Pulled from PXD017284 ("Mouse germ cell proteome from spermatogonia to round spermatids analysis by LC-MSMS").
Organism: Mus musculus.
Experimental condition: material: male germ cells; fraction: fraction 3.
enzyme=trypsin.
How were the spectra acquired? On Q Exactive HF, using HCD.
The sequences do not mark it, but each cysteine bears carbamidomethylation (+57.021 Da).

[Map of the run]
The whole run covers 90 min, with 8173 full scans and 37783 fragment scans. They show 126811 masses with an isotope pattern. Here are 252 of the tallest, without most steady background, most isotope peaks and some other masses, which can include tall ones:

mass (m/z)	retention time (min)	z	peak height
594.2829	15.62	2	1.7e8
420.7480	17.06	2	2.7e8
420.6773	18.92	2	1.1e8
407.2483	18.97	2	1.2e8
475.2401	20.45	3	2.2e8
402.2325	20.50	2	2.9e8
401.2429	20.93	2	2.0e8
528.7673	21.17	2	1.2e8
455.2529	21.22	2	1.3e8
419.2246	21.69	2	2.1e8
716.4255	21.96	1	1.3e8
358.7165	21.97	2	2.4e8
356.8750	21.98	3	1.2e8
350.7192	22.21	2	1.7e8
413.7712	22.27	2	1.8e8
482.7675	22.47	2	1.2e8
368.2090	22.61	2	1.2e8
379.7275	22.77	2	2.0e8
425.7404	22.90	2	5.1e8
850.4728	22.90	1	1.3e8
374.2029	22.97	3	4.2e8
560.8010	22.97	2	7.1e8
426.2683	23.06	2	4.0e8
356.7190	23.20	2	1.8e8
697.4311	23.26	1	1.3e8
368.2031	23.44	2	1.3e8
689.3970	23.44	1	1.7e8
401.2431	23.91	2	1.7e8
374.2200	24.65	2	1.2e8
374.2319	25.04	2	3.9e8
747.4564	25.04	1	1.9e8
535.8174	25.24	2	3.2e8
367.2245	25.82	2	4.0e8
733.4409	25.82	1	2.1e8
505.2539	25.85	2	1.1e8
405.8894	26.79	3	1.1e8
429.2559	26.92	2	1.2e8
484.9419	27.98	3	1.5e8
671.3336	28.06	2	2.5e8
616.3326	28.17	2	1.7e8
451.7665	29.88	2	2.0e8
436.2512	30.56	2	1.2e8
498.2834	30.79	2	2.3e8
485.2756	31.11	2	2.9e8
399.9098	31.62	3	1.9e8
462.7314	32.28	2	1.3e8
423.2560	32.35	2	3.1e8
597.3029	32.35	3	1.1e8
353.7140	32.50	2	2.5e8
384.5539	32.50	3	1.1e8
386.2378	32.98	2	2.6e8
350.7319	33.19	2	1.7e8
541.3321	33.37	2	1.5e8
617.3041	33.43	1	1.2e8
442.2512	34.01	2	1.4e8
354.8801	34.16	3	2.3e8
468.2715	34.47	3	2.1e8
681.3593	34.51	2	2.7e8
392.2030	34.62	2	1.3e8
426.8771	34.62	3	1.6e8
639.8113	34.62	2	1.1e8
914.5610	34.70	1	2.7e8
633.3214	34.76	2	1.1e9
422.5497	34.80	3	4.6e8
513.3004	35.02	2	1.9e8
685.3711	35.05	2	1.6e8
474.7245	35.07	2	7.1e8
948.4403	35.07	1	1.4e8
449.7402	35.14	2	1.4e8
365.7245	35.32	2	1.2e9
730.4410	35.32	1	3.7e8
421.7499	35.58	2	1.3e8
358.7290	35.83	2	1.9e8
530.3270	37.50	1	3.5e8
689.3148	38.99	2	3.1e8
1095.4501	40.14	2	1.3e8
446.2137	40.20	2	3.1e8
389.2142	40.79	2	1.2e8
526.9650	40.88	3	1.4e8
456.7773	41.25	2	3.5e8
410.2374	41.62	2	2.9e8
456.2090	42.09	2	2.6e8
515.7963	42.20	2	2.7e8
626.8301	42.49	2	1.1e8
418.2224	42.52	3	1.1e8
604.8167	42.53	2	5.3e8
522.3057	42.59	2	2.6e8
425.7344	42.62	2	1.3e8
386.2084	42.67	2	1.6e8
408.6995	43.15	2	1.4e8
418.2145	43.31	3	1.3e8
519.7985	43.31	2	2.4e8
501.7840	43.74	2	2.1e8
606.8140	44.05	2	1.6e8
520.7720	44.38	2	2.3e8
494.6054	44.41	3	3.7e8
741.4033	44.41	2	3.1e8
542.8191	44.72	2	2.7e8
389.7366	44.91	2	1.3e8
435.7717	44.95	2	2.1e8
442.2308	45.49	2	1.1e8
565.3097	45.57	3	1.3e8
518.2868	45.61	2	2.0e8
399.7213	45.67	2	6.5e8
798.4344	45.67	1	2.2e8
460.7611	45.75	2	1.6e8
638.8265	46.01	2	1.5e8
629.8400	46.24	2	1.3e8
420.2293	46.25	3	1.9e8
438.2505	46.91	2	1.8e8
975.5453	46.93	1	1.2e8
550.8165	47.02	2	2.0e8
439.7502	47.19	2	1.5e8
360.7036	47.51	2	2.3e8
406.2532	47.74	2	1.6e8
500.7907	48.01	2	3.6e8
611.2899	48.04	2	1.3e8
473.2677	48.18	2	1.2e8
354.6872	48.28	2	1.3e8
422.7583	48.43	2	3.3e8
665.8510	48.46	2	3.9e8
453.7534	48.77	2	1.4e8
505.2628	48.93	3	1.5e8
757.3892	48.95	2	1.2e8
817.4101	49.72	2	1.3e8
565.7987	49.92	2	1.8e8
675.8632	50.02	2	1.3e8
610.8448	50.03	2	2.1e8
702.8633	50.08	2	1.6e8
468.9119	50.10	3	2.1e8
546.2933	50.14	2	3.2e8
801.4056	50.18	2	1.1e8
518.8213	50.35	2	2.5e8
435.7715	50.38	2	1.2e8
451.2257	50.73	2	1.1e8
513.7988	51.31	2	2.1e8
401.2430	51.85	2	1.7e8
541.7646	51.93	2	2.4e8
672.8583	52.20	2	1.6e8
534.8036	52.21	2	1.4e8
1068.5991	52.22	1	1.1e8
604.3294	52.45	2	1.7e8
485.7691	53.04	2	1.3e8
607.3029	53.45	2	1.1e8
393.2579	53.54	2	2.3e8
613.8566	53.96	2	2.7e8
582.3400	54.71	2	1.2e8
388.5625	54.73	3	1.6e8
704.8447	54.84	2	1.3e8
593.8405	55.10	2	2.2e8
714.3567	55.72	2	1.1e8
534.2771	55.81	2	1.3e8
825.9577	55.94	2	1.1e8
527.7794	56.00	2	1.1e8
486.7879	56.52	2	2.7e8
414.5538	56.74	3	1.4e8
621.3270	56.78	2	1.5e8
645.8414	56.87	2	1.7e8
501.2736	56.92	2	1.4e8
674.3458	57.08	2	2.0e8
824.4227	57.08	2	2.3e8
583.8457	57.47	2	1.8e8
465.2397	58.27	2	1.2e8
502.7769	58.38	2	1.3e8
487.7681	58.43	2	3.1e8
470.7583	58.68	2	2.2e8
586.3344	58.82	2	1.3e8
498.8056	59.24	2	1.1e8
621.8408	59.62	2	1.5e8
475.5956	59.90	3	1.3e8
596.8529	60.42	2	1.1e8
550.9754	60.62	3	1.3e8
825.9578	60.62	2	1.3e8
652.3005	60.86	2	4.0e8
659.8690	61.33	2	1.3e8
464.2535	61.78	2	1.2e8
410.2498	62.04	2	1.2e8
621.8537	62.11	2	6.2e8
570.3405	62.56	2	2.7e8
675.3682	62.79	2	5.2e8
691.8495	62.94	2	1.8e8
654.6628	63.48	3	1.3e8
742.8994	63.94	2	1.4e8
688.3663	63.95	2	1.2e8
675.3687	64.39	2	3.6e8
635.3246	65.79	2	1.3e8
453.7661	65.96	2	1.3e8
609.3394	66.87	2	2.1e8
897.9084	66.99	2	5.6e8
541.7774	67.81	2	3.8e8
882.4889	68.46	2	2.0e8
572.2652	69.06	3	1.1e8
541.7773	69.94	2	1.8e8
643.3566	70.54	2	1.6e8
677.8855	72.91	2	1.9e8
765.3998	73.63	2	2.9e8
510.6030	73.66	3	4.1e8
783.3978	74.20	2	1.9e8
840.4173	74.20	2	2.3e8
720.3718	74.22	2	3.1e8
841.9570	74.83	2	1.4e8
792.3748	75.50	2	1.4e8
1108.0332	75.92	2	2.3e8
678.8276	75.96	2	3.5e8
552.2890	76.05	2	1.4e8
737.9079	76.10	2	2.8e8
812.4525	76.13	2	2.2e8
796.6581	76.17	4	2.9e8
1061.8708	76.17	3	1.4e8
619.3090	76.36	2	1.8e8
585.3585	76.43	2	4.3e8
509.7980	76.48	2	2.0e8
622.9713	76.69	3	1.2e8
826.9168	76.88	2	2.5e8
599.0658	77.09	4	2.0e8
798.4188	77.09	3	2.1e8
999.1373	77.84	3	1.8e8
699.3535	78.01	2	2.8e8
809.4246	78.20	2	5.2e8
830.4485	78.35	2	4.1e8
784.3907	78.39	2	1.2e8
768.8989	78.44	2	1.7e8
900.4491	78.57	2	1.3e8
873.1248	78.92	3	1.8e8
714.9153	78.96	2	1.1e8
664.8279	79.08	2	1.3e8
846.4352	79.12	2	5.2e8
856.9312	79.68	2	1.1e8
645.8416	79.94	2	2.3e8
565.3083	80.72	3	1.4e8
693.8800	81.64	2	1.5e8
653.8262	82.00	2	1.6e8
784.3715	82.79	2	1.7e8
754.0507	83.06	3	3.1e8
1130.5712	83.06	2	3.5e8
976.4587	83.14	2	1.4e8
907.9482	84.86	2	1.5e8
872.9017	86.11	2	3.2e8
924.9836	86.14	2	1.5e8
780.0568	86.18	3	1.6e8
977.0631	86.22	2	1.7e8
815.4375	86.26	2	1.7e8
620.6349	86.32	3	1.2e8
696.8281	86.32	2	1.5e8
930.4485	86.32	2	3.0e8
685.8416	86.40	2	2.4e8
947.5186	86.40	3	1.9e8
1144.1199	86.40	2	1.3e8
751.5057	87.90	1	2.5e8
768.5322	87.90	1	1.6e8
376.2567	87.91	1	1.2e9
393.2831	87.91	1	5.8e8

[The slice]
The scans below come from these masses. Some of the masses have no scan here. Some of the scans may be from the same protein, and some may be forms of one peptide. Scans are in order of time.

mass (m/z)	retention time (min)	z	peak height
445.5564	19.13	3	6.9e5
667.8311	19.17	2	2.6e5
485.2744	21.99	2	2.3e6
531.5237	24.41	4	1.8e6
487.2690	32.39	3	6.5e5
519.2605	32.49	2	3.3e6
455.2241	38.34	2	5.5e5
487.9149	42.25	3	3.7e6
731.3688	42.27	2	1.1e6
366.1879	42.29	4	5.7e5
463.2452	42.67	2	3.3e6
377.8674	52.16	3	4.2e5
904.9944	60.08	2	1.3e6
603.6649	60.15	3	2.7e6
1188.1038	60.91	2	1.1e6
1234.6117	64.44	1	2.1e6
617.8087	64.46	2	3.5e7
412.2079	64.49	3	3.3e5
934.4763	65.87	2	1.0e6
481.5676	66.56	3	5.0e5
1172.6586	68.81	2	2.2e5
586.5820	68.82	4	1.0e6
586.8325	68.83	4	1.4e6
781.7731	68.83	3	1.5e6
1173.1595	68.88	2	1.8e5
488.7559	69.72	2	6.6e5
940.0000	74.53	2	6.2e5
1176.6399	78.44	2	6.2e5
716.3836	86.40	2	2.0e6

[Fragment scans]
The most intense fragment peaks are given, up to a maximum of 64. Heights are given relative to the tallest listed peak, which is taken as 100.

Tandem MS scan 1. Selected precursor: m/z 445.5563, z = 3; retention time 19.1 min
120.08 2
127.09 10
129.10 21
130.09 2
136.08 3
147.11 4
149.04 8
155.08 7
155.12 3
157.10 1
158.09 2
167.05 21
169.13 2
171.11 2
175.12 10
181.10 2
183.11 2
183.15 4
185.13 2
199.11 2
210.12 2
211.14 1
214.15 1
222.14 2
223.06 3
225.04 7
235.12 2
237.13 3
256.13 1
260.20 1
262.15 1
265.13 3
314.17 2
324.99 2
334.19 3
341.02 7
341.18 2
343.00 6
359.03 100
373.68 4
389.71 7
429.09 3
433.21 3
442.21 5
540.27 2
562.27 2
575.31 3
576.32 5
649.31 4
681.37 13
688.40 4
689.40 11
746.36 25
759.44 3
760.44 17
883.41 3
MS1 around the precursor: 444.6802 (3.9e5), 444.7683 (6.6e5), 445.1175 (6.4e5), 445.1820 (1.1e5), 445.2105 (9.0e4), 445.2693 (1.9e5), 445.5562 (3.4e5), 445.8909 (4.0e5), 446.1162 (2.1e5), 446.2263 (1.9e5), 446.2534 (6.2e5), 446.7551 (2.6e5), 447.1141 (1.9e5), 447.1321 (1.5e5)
Top hit: GPTPVHPSQCVR
ID confidence: 0.99
Fragment ions:
mz,ion
127.09,a(2)
155.08,b(2)
158.09,y(1)-NH3
175.12,y(1)
256.13,b(3)
334.19,internal-PVH
373.68,y(6) 2+
433.21,y(7)-H2O 2+
442.21,y(7) 2+
540.27,y(9) 2+
562.27,y(4)
649.31,y(5)
746.36,y(6)
883.41,y(7)

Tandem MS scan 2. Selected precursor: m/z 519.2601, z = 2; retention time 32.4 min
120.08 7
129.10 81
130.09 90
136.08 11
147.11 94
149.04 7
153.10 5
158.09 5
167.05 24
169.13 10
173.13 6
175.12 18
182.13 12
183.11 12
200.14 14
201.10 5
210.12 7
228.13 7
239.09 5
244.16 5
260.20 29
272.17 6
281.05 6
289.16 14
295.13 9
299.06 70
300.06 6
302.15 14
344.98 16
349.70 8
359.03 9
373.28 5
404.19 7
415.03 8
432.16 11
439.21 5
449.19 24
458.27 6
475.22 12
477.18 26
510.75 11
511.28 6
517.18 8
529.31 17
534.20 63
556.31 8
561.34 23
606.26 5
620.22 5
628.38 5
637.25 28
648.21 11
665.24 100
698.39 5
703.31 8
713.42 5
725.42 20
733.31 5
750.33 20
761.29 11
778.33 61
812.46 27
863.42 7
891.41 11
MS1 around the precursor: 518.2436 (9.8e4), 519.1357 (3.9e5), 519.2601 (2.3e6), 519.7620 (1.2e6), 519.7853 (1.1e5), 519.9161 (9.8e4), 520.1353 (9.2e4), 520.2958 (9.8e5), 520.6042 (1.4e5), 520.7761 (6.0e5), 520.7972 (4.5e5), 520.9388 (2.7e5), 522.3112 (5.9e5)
Top hit: [Gln->pyro-Glu]-QNNHGMLLK
ID confidence: 0.99
Fragment ions:
mz,ion
129.10,y(1)-H2O
130.09,y(1)-NH3
147.11,y(1)
239.09,b(4) 2+
260.20,y(2)
302.15,internal-GML
349.70,y(6) 2+
373.28,y(3)
439.21,internal-HGML
449.19,a(4)
477.18,b(4)
510.75,prec-NH3 2+
517.18,b(5)-NH3
534.20,b(5)
561.34,y(5)
637.25,a(6)
648.21,b(6)-NH3
665.24,b(6)
698.39,y(6)
750.33,a(7)
761.29,b(7)-NH3
778.33,b(7)
863.42,a(8)
891.41,b(8)

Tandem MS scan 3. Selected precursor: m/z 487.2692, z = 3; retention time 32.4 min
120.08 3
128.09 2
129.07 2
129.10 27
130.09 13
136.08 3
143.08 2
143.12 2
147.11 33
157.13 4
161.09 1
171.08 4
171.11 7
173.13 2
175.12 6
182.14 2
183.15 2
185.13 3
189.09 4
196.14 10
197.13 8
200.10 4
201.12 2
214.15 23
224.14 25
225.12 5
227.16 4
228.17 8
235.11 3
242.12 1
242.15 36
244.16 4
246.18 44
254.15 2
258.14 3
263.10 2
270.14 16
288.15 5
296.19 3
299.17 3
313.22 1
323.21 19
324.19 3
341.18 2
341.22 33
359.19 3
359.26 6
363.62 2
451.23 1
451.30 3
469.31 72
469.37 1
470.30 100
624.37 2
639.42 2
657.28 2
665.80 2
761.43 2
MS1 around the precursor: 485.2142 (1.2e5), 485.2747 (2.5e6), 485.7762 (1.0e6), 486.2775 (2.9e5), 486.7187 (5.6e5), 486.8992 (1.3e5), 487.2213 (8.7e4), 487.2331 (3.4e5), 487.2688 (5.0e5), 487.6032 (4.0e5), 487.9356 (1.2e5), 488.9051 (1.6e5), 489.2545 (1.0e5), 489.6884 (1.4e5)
Top hit: IAAENSLHHVLQK
ID confidence: 0.90
Fragment ions:
mz,ion
129.10,y(1)-H2O
130.09,y(1)-NH3
147.11,y(1)
157.13,a(2)
185.13,b(2)
228.17,a(3)
244.16,y(4) 2+
258.14,y(2)-NH3
341.22,internal-VLQ
469.31,y(4)-H2O
470.30,y(4)-NH3
624.37,y(5)
761.43,y(6)

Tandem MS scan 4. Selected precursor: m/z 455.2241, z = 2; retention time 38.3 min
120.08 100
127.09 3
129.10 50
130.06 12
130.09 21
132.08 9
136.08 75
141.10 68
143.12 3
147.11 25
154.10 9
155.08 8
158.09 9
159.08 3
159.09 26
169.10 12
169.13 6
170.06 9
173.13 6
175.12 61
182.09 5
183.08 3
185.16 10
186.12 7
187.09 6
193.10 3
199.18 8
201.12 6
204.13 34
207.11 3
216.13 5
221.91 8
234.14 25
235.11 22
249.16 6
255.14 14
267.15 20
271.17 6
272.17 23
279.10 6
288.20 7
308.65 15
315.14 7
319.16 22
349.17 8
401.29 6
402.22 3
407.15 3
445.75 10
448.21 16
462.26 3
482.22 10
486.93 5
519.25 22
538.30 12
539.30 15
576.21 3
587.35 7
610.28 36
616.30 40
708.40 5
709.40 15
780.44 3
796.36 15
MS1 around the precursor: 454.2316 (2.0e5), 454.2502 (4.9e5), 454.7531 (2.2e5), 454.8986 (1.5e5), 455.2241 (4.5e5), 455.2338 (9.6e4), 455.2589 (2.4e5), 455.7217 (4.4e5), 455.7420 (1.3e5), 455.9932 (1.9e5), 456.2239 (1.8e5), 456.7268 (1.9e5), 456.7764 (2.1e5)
Top hit: IWGAYDGK
ID confidence: 0.99
Fragment ions:
mz,ion
129.10,y(1)-H2O
130.09,y(1)-NH3
136.08,immonium Y
147.11,y(1)
159.09,immonium W
186.12,y(2)-H2O
204.13,y(2)
272.17,a(2)
315.14,internal-WGA
319.16,y(3)
407.15,internal-GAYD
482.22,y(4)
610.28,y(6)
796.36,y(7)

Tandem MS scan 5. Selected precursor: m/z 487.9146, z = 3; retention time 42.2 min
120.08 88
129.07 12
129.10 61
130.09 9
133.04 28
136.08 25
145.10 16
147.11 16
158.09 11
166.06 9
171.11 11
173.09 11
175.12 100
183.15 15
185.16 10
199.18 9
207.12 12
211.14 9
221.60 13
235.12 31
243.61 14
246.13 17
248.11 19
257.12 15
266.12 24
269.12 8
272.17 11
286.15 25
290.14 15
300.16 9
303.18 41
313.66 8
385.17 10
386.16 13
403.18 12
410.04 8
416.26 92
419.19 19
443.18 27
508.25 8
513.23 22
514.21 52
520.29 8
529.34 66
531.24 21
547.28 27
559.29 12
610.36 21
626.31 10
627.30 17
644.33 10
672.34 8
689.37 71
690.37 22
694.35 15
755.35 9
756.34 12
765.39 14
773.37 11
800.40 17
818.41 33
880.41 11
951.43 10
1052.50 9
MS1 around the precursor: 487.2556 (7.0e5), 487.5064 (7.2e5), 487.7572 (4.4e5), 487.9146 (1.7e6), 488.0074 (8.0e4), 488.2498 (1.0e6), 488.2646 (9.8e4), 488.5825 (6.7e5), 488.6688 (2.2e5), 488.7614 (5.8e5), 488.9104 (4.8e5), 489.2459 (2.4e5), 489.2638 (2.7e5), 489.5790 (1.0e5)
Top hit: QHHGALECLLQR
ID confidence: 0.99
Fragment ions:
mz,ion
129.07,internal-GA
133.04,immonium C(cam)
158.09,y(1)-NH3
175.12,y(1)
221.60,b(4)-H2O 2+
248.11,b(2)-H2O
257.12,b(5)-H2O 2+
266.12,b(2)
286.15,y(2)-NH3
303.18,y(2)
313.66,b(6)-H2O 2+
385.17,b(3)-H2O
386.16,b(3)-NH3
403.18,b(3)
416.26,y(3)
443.18,b(4)-NH3
513.23,b(5)-H2O
514.21,b(5)-NH3
529.34,y(4)
531.24,b(5)
626.31,b(6)-H2O
627.30,b(6)-NH3
644.33,b(6)
672.34,y(5)-NH3
689.37,y(5)
755.35,b(7)-H2O
756.34,b(7)-NH3
773.37,b(7)
800.40,y(6)-H2O
818.41,y(6)
Apparently also in the isolation window: KVIPHFTATADAFKEDR [z=4] - y(2) 290.14, y(3) 419.19, y(4) 547.28, y(5) 694.35, y(6) 765.39, y(7) 880.41, y(9) 1052.50

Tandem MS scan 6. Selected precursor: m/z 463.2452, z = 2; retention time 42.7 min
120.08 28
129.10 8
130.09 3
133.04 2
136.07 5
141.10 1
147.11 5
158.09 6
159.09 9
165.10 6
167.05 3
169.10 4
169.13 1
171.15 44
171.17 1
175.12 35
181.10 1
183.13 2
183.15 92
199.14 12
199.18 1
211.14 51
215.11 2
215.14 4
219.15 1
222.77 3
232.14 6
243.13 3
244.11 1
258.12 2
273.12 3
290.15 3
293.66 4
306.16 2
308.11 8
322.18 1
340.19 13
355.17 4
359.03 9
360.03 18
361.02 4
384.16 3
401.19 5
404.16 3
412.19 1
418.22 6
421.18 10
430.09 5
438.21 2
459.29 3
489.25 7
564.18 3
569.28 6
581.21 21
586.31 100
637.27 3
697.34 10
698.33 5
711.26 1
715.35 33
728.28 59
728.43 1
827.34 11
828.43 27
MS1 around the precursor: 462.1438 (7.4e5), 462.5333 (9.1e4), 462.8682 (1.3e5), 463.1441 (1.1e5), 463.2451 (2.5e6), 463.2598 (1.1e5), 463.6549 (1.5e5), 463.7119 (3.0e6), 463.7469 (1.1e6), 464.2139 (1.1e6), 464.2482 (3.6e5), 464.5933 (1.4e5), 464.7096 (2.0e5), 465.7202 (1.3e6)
Top hit: PLEPAWGR
ID confidence: 0.99
Fragment ions:
mz,ion
141.10,internal-PA-CO
158.09,y(1)-NH3
159.09,immonium W
169.10,internal-PA
175.12,y(1)
183.15,a(2)
211.14,b(2)
215.11,y(2)-NH3
215.14,internal-LE-CO
232.14,y(2)
243.13,internal-LE
244.11,internal-WG
258.12,internal-AW
293.66,y(5) 2+
322.18,b(3)-H2O
340.19,b(3)
355.17,internal-PAW
401.19,y(3)-NH3
412.19,internal-PAWG
418.22,y(3)
489.25,y(4)
569.28,y(5)-NH3
586.31,y(5)
697.34,y(6)-H2O
715.35,y(6)
828.43,y(7)

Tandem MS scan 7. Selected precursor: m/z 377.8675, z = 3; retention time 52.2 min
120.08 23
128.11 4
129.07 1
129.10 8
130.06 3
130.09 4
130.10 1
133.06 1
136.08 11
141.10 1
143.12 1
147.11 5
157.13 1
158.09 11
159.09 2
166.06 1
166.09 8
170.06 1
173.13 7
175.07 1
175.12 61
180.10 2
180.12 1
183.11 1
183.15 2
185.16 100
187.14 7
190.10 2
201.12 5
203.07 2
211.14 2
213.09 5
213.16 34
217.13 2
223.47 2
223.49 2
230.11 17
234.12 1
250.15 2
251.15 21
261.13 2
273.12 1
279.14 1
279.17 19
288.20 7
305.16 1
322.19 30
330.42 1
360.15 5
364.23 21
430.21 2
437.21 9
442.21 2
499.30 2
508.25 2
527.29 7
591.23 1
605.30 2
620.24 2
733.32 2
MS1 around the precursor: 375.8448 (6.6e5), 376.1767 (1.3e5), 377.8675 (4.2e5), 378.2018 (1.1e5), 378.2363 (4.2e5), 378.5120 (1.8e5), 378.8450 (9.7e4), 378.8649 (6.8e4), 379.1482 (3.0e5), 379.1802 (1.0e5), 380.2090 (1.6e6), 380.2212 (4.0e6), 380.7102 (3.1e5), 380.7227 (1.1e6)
Top hit: LHLYPADFR
ID confidence: 0.99
Fragment ions:
mz,ion
120.08,immonium F
136.08,immonium Y
158.09,y(1)-NH3
175.12,y(1)
251.15,b(2)
305.16,y(2)-NH3
322.19,y(2)
364.23,b(3)
437.21,y(3)
499.30,a(4)
508.25,y(4)
527.29,b(4)
605.30,y(5)

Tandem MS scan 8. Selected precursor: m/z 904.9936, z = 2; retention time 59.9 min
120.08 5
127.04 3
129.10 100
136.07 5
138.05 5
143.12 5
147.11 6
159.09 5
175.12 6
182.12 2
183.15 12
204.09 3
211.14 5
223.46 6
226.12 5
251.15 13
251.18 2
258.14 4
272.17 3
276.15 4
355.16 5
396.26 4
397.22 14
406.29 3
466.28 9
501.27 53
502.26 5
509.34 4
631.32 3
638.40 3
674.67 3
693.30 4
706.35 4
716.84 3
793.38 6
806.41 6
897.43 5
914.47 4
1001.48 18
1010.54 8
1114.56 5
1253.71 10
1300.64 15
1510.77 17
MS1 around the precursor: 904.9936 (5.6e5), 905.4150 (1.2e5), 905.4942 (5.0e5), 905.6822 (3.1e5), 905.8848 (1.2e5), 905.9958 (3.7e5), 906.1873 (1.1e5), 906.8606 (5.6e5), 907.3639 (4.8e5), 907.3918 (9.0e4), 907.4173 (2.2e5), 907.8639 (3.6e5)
Top hit: GIKPIWISGENIPQEK
ID confidence: 0.99
Fragment ions:
mz,ion
129.10,y(1)-H2O
143.12,a(2)
147.11,y(1)
159.09,immonium W
258.14,y(2)-H2O
276.15,y(2)
355.16,internal-PQE
396.26,b(4)
397.22,internal-PIW
501.27,y(4)
509.34,b(5)
897.43,y(8)-NH3
914.47,y(8)
1001.48,y(9)
1114.56,y(10)
1300.64,y(11)
1510.77,y(13)

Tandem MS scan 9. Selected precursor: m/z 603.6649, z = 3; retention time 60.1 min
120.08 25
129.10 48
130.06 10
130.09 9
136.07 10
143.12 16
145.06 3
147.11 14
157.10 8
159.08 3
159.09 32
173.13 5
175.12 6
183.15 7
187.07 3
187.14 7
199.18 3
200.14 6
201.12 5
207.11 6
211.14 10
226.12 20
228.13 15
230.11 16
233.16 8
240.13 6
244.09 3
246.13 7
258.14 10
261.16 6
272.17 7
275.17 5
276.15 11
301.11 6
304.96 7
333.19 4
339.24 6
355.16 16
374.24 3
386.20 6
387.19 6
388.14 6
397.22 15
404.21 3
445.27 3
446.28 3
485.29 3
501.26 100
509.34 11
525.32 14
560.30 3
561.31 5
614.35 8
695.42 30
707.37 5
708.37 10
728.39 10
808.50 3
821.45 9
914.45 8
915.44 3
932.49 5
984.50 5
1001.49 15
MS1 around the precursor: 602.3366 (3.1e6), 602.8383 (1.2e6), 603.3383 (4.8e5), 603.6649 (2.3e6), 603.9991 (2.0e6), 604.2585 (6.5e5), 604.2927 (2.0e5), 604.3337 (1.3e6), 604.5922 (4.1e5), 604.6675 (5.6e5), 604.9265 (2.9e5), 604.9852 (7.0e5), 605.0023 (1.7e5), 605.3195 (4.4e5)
Same neutral mass as scan 8, at another charge and at about the same time. Recurring here: that scan's b(5), y(1), y(2), y(4), y(8) and y(9).
Top hit: GIKPIWISGENIPQEK
ID confidence: 0.99
Fragment ions:
mz,ion
129.10,y(1)-H2O
130.09,y(1)-NH3
143.12,a(2)
145.06,internal-SG
147.11,y(1)
159.08,internal-GE-CO
159.09,immonium W
173.13,internal-IS-CO
183.15,internal-PI-CO
187.07,internal-GE
200.14,internal-NI-CO
201.12,internal-IS
211.14,internal-PI
226.12,internal-PQ
228.13,internal-NI
244.09,internal-EN
258.14,y(2)-H2O
276.15,y(2)
301.11,internal-GEN
339.24,internal-IKP
355.16,internal-PQE
386.20,y(3)-H2O
387.19,y(3)-NH3
388.14,internal-SGEN
397.22,internal-PIW
404.21,y(3)
501.26,y(4)
509.34,b(5)
525.32,internal-KPIW
614.35,y(5)
695.42,b(6)
707.37,y(12) 2+
728.39,y(6)
808.50,b(7)
914.45,y(8)
1001.49,y(9)

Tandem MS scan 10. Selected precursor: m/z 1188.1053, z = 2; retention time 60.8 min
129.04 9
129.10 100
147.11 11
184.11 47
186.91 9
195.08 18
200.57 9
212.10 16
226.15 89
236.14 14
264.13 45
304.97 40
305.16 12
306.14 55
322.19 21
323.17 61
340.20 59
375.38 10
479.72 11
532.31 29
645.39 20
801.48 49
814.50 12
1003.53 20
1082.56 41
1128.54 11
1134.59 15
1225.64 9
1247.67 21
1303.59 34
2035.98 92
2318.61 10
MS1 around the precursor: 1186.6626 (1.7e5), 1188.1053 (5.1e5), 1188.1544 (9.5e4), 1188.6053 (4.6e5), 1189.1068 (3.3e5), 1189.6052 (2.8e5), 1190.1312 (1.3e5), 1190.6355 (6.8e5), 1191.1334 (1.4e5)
Top hit: NPKPSSETSTVLMSDGVLSQAVK
ID confidence: 0.90
Fragment ions:
mz,ion
129.10,y(1)-H2O
147.11,y(1)
184.11,a(2)
195.08,b(2)-NH3
212.10,b(2)
226.15,internal-PK
322.19,b(3)-H2O
323.17,b(3)-NH3
340.20,b(3)
532.31,y(5)
645.39,y(6)
801.48,y(8)
1003.53,y(10)
1082.56,y(21) 2+
1128.54,b(11)
1134.59,y(11)
1247.67,y(12)
2035.98,y(20)

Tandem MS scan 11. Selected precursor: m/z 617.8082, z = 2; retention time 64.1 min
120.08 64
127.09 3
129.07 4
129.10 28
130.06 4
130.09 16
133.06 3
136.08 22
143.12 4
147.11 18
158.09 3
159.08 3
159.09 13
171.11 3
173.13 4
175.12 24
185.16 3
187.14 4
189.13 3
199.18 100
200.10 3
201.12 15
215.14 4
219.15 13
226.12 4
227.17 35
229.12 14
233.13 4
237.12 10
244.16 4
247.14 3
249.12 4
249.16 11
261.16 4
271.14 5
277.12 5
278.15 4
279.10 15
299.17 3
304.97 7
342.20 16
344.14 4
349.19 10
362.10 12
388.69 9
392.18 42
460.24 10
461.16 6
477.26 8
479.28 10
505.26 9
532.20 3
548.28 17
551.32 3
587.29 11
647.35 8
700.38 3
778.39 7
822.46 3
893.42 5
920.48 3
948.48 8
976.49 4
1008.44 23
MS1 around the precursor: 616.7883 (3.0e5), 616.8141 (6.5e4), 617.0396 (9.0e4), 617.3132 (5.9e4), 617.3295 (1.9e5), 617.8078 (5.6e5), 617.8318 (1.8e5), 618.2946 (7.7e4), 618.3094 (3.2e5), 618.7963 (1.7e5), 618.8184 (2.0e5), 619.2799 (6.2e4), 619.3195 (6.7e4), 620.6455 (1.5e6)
Top hit: LIDDMVAQAMK
ID confidence: 0.99
Fragment ions:
mz,ion
129.10,y(1)-H2O
130.09,y(1)-NH3
147.11,y(1)
199.18,a(2)
227.17,b(2)
271.14,internal-AQA
278.15,y(2)
299.17,internal-VAQ
342.20,b(3)
344.14,internal-IDD
349.19,y(3)
362.10,internal-DDM
461.16,internal-DDMV
548.28,y(5)
647.35,y(6)
778.39,y(7)
893.42,y(8)
1008.44,y(9)

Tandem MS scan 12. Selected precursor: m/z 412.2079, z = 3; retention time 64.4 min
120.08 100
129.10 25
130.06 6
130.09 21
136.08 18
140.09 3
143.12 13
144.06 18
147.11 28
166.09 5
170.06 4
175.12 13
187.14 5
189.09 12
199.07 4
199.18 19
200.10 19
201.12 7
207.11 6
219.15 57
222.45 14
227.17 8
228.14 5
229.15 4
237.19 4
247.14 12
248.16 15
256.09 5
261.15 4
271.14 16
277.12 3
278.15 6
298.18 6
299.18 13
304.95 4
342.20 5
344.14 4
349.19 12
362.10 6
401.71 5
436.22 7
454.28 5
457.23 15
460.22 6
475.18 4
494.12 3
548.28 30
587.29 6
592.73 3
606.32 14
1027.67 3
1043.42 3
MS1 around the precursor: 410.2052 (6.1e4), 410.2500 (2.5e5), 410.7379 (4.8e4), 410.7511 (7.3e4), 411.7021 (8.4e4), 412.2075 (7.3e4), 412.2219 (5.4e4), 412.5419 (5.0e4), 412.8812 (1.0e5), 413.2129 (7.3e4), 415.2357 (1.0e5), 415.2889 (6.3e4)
Same neutral mass as scan 11, at another charge and at about the same time. Recurring here: scan 11's b(2), b(3), y(1), y(2), y(3) and y(5).
Top hit: LIDDMVAQAMK
ID confidence: 0.99
Fragment ions:
mz,ion
129.10,y(1)-H2O
130.09,y(1)-NH3
147.11,y(1)
199.18,a(2)
227.17,b(2)
271.14,internal-AQA
278.15,y(2)
342.20,b(3)
344.14,internal-IDD
349.19,y(3)
362.10,internal-DDM
457.23,b(4)
460.22,y(4)-NH3
475.18,internal-IDDM
548.28,y(5)

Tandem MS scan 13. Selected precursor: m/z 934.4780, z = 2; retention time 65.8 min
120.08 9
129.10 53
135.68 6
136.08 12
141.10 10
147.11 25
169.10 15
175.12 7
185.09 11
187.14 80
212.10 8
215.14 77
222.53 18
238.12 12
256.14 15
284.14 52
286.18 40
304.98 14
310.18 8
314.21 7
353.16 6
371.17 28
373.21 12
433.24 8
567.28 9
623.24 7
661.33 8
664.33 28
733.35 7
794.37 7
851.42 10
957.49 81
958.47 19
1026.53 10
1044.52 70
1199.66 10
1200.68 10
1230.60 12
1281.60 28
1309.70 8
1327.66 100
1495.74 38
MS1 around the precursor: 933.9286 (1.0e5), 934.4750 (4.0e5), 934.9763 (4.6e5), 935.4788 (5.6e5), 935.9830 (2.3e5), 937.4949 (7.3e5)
Top hit: TLASPAPWSPANLEASGAK
ID confidence: 0.99
Fragment ions:
mz,ion
129.10,y(1)-H2O
141.10,internal-PA-CO
147.11,y(1)
169.10,internal-PA
185.09,internal-SP
187.14,a(2)
215.14,b(2)
256.14,internal-PW-CO
284.14,internal-PW
286.18,b(3)
353.16,internal-PWS-H2O
371.17,internal-PWS
373.21,b(4)
433.24,y(5)
664.33,y(13) 2+
957.49,y(10)
1026.53,y(11)-H2O
1044.52,y(11)
1230.60,y(12)
1327.66,y(13)
1495.74,y(15)

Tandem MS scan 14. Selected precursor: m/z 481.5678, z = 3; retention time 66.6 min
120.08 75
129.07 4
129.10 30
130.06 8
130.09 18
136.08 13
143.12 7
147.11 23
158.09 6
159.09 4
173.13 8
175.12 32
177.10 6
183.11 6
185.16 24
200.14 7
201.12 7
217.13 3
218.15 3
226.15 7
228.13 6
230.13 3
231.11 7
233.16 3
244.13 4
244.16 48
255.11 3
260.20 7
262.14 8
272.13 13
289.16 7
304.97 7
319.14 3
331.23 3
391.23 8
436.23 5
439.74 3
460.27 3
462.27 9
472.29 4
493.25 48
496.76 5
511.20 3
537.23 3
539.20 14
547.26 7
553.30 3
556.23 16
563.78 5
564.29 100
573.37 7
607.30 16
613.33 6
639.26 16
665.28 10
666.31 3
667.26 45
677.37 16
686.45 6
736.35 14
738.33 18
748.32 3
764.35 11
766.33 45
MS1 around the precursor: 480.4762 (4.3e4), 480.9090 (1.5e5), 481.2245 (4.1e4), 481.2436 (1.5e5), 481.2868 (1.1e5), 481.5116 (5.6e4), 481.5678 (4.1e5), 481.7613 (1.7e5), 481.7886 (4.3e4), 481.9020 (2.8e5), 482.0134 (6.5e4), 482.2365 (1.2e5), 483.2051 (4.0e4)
Top hit: GAVSAEQVIAGFNR + an aluminium ion in place of three protons (+23.958 Da) (site open)
ID confidence: 0.90
Fragment ions:
mz,ion
120.08,immonium F
129.07,b(2)
158.09,y(1)-NH3
175.12,y(1)
200.14,a(3)
228.13,b(3)
272.13,y(2)-NH3
289.16,y(2)
319.14,internal-GFN
436.23,y(3)
493.25,y(4)
511.20,a(6)
539.20,b(6)
547.26,y(5)-NH3
564.29,y(5)
639.26,a(7)
667.26,b(7)
677.37,y(6)
738.33,a(8)
748.32,b(8)-H2O
766.33,b(8)

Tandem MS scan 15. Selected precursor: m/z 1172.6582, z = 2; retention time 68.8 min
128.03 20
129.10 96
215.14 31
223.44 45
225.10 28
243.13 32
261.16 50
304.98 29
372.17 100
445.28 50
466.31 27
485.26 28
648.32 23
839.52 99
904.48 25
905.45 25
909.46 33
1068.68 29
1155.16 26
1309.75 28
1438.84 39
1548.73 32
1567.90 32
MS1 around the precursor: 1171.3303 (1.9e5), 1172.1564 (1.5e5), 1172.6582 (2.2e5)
Top hit: ELELYKEELQTKPALLAINK picked at isotope +1
ID confidence: 0.99
Fragment ions:
mz,ion
129.10,y(1)-H2O
215.14,a(2)
243.13,b(2)
261.16,y(2)
372.17,b(3)
445.28,y(4)
485.26,b(4)
648.32,b(5)
839.52,y(8)
905.45,b(7)
1068.68,y(10)
1438.84,y(13)
1567.90,y(14)

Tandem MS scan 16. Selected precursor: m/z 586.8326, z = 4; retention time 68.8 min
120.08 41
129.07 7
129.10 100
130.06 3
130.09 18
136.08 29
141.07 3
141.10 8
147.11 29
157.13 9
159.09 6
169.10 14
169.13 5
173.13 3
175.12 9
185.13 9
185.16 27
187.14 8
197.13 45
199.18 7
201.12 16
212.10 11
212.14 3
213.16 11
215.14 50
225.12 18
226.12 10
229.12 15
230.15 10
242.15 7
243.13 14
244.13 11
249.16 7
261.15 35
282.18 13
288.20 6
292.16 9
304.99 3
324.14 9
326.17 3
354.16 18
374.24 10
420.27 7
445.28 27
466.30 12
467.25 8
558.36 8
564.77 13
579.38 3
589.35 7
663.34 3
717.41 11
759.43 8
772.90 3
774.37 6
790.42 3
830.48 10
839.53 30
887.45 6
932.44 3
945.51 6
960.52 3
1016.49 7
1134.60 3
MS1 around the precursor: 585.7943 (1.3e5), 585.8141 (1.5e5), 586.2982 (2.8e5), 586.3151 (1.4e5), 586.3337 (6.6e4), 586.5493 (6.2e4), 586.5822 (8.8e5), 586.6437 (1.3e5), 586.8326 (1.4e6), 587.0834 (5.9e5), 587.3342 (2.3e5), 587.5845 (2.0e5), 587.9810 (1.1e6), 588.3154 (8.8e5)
Top hit: ELELYKEELQTKPALLAINK picked at isotope +1
ID confidence: 0.90
Fragment ions:
mz,ion
129.10,y(1)-H2O
130.09,y(1)-NH3
136.08,immonium Y
147.11,y(1)
215.14,a(2)
225.12,b(2)-H2O
243.13,b(2)
244.13,y(2)-NH3
261.15,y(2)
282.18,internal-PAL
354.16,b(3)-H2O
374.24,y(3)
420.27,y(8) 2+
445.28,y(4)
466.30,internal-PALLA
467.25,b(4)-H2O
558.36,y(5)
579.38,internal-PALLAI
839.53,y(8)
887.45,b(7)-H2O
1016.49,b(8)-H2O

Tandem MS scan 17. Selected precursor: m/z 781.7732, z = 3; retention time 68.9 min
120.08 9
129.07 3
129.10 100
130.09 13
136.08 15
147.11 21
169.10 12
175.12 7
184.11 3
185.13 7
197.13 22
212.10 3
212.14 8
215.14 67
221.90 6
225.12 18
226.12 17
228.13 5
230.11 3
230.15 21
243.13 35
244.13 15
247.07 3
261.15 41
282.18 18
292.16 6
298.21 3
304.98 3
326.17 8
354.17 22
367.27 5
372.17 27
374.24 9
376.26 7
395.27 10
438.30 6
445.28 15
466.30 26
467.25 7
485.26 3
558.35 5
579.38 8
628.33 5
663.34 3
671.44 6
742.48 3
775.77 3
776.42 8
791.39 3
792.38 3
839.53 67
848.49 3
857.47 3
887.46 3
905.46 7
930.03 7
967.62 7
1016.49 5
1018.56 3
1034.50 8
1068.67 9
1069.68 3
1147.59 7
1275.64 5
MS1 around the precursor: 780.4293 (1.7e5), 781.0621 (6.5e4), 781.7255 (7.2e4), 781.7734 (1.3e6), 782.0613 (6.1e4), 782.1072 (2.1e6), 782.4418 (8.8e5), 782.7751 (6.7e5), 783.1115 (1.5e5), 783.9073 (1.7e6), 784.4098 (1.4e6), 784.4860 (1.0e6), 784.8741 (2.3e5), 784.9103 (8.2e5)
Top hit: ELELYKEELQTKPALLAINK
ID confidence: 0.99
Fragment ions:
mz,ion
129.10,y(1)-H2O
130.09,y(1)-NH3
136.08,immonium Y
147.11,y(1)
169.10,internal-PA
185.13,internal-AL
212.10,internal-QT-H2O
212.14,internal-TK-H2O
215.14,a(2)
225.12,b(2)-H2O
228.13,internal-IN
230.11,internal-QT
230.15,internal-TK
243.13,b(2)
244.13,y(2)-NH3
261.15,y(2)
282.18,internal-PAL
292.16,internal-YK
298.21,internal-ALL
354.17,b(3)-H2O
372.17,b(3)
374.24,y(3)
395.27,internal-PALL
445.28,y(4)
466.30,internal-PALLA
467.25,b(4)-H2O
485.26,b(4)
558.35,y(5)
579.38,internal-PALLAI
671.44,y(6)
742.48,y(7)
775.77,prec-H2O 3+
776.42,b(6)
839.53,y(8)
848.49,y(15) 2+
887.46,b(7)-H2O
905.46,b(7)
930.03,y(16) 2+
967.62,y(9)
1016.49,b(8)-H2O
1034.50,b(8)
1068.67,y(10)
1147.59,b(9)
1275.64,b(10)

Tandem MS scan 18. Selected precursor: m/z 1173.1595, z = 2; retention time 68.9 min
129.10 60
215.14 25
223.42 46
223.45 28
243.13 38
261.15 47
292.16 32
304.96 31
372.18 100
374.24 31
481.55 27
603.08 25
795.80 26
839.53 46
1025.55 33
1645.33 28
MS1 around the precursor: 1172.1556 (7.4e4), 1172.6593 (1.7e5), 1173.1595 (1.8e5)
Top hit: ELELYKEELQTKPALLAINK picked at isotope +2
ID confidence: 0.90
Fragment ions:
mz,ion
129.10,y(1)-H2O
215.14,a(2)
243.13,b(2)
261.15,y(2)
292.16,internal-YK
372.18,b(3)
374.24,y(3)
839.53,y(8)

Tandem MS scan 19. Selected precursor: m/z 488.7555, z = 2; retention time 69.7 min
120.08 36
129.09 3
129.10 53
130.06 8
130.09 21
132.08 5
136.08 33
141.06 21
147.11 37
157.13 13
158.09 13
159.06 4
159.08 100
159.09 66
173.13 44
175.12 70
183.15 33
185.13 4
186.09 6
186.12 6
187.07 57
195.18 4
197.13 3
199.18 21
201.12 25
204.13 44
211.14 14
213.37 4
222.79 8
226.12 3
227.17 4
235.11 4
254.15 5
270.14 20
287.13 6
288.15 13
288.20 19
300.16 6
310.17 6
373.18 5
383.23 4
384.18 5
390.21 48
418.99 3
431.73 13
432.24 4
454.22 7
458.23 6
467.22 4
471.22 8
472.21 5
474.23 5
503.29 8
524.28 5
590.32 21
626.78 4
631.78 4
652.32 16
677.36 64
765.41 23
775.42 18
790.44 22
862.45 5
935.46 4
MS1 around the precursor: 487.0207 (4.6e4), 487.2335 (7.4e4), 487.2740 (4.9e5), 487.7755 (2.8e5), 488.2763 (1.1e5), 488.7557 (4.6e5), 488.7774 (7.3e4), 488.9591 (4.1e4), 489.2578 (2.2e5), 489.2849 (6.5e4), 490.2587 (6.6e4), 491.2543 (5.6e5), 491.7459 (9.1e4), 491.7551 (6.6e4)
Top hit: N[Deamidated]ALSSLWGK
ID confidence: 0.95
Fragment ions:
mz,ion
129.10,y(1)-H2O
130.09,y(1)-NH3
147.11,y(1)
157.13,internal-AL-CO
159.08,a(2)
159.09,immonium W
173.13,internal-LS-CO
185.13,internal-AL
186.12,y(2)-H2O
187.07,b(2)
201.12,internal-LS
204.13,y(2)
270.14,internal-LSS-H2O
288.15,internal-LSS
300.16,b(3)
373.18,y(3)-NH3
390.21,y(3)
474.23,b(5)
503.29,y(4)
590.32,y(5)
677.36,y(6)
790.44,y(7)

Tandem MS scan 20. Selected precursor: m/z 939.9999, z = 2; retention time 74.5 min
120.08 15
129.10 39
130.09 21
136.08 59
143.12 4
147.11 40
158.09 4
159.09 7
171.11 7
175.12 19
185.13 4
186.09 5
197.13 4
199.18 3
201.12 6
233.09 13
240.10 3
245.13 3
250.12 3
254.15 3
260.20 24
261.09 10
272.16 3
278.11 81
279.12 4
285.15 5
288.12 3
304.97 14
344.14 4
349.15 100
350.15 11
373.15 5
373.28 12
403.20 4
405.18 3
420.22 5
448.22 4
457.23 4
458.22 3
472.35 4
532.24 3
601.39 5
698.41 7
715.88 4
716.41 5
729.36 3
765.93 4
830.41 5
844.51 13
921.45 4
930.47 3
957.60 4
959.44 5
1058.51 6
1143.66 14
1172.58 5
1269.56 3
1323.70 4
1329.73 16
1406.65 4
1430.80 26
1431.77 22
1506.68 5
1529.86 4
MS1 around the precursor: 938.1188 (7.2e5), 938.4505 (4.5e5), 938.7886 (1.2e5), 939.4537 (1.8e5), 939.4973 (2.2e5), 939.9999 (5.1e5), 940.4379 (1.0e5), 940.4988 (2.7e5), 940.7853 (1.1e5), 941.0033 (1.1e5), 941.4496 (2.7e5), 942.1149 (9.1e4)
Top hit: YNAVTGEWLKDEVLIK picked at isotope +1
ID confidence: 0.99
Fragment ions:
mz,ion
129.10,y(1)-H2O
130.09,y(1)-NH3
136.08,immonium Y
143.12,internal-AV-CO
147.11,y(1)
158.09,internal-NA-CO
159.09,immonium W
171.11,internal-AV
186.09,internal-NA
201.12,internal-VT
250.12,a(2)
260.20,y(2)
261.09,b(2)-NH3
278.11,b(2)
285.15,internal-NAV
288.12,internal-TGE
344.14,internal-DEV
349.15,b(3)
373.15,internal-GEW
373.28,y(3)
420.22,a(4)
448.22,b(4)
457.23,internal-DEVL
472.35,y(4)
532.24,b(5)-NH3
601.39,y(5)
698.41,y(6)-H2O
715.88,y(12) 2+
716.41,y(6)
844.51,y(7)
957.60,y(8)
1143.66,y(9)
1329.73,y(11)
1406.65,b(12)
1430.80,y(12)
1529.86,y(13)

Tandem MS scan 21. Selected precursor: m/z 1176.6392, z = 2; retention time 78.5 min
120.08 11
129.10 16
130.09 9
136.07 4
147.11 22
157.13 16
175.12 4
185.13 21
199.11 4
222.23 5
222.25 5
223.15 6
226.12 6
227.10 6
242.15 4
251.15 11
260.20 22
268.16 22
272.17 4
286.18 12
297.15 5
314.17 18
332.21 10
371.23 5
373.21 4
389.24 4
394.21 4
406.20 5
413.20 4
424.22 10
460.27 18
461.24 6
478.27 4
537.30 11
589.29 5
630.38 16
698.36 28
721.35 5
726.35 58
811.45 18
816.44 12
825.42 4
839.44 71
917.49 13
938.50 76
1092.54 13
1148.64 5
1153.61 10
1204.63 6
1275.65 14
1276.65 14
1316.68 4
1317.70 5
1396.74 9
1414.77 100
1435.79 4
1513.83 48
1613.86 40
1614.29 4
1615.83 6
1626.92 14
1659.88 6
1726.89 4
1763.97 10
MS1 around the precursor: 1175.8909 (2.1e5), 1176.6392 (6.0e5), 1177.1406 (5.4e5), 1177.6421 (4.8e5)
Top hit: ALEFQHIVPISTVTGEGIAELK
ID confidence: 0.99
Fragment ions:
mz,ion
120.08,immonium F
129.10,y(1)-H2O
130.09,y(1)-NH3
147.11,y(1)
157.13,a(2)
185.13,b(2)
223.15,internal-HI-CO
242.15,internal-GIA
251.15,internal-HI
260.20,y(2)
286.18,a(3)
314.17,b(3)
371.23,y(3)-H2O
389.24,y(3)
460.27,y(4)
461.24,b(4)
478.27,internal-QHIV
589.29,b(5)
630.38,y(6)
698.36,a(6)
726.35,b(6)
811.45,a(7)
816.44,y(8)
839.44,b(7)
917.49,y(9)
938.50,b(8)
1148.64,b(10)
1204.63,y(12)
1396.74,y(14)-H2O
1414.77,y(14)
1435.79,b(13)
1513.83,y(15)
1626.92,y(16)
1763.97,y(17)

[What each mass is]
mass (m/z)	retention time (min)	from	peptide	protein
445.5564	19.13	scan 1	GPTPVHPSQCVR	Piwil2
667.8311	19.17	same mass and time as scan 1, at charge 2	GPTPVHPSQCVR	Piwil2
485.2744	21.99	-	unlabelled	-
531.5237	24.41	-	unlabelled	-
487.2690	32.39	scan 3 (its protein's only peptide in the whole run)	IAAENSLHHVLQK	Trmu (rests on one peptide)
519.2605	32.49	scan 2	[Gln->pyro-Glu]-QNNHGMLLK	Piwil2
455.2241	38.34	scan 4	IWGAYDGK	Wdr5
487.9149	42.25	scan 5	QHHGALECLLQR	Piwil2
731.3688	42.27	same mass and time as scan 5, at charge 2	QHHGALECLLQR	Piwil2
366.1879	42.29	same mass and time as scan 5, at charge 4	QHHGALECLLQR	Piwil2
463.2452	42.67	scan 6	PLEPAWGR	Piwil2
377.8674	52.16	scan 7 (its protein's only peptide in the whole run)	LHLYPADFR	Znf511 (rests on one peptide)
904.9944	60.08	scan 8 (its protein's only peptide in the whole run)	GIKPIWISGENIPQEK	Pdcd2 (rests on one peptide)
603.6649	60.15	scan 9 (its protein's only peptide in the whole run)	GIKPIWISGENIPQEK	Pdcd2 (rests on one peptide)
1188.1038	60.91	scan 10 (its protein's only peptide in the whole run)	NPKPSSETSTVLMSDGVLSQAVK	Gpkow (rests on one peptide)
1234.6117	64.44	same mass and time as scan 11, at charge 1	LIDDMVAQAMK	Idh1
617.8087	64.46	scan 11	LIDDMVAQAMK	Idh1
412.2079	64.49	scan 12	LIDDMVAQAMK	Idh1
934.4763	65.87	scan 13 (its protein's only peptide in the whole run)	TLASPAPWSPANLEASGAK	Fam193b (rests on one peptide)
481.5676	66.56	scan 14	GAVSAEQVIAGFNR plus an aluminium ion in place of three protons (+23.958 Da), site not determined	Pfdn2
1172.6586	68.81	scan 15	ELELYKEELQTKPALLAINK picked at isotope +1	Gtpbp10
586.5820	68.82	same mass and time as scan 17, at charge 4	ELELYKEELQTKPALLAINK	Gtpbp10
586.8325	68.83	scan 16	ELELYKEELQTKPALLAINK picked at isotope +1	Gtpbp10
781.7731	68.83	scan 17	ELELYKEELQTKPALLAINK	Gtpbp10
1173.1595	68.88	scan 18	ELELYKEELQTKPALLAINK picked at isotope +2	Gtpbp10
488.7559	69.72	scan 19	N[Deamidated]ALSSLWGK	Eif3e
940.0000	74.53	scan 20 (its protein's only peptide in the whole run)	YNAVTGEWLKDEVLIK picked at isotope +1	Eef2k (rests on one peptide)
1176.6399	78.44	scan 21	ALEFQHIVPISTVTGEGIAELK	Gtpbp10
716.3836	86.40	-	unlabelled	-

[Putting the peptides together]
- Scans 1, 2, 5 and 6: 4 peptides of Piwi-like protein 2 (Piwil2, Q8CDG1). These scans cover residues 10-21, 32-39, 478-486 and 525-536 of its 971 residues.
- Scans 15, 16, 17, 18 and 21: 2 peptides of GTP-binding protein 10 (Gtpbp10, Q8K013). These scans cover residues 260-279 and 315-336 of its 366 residues.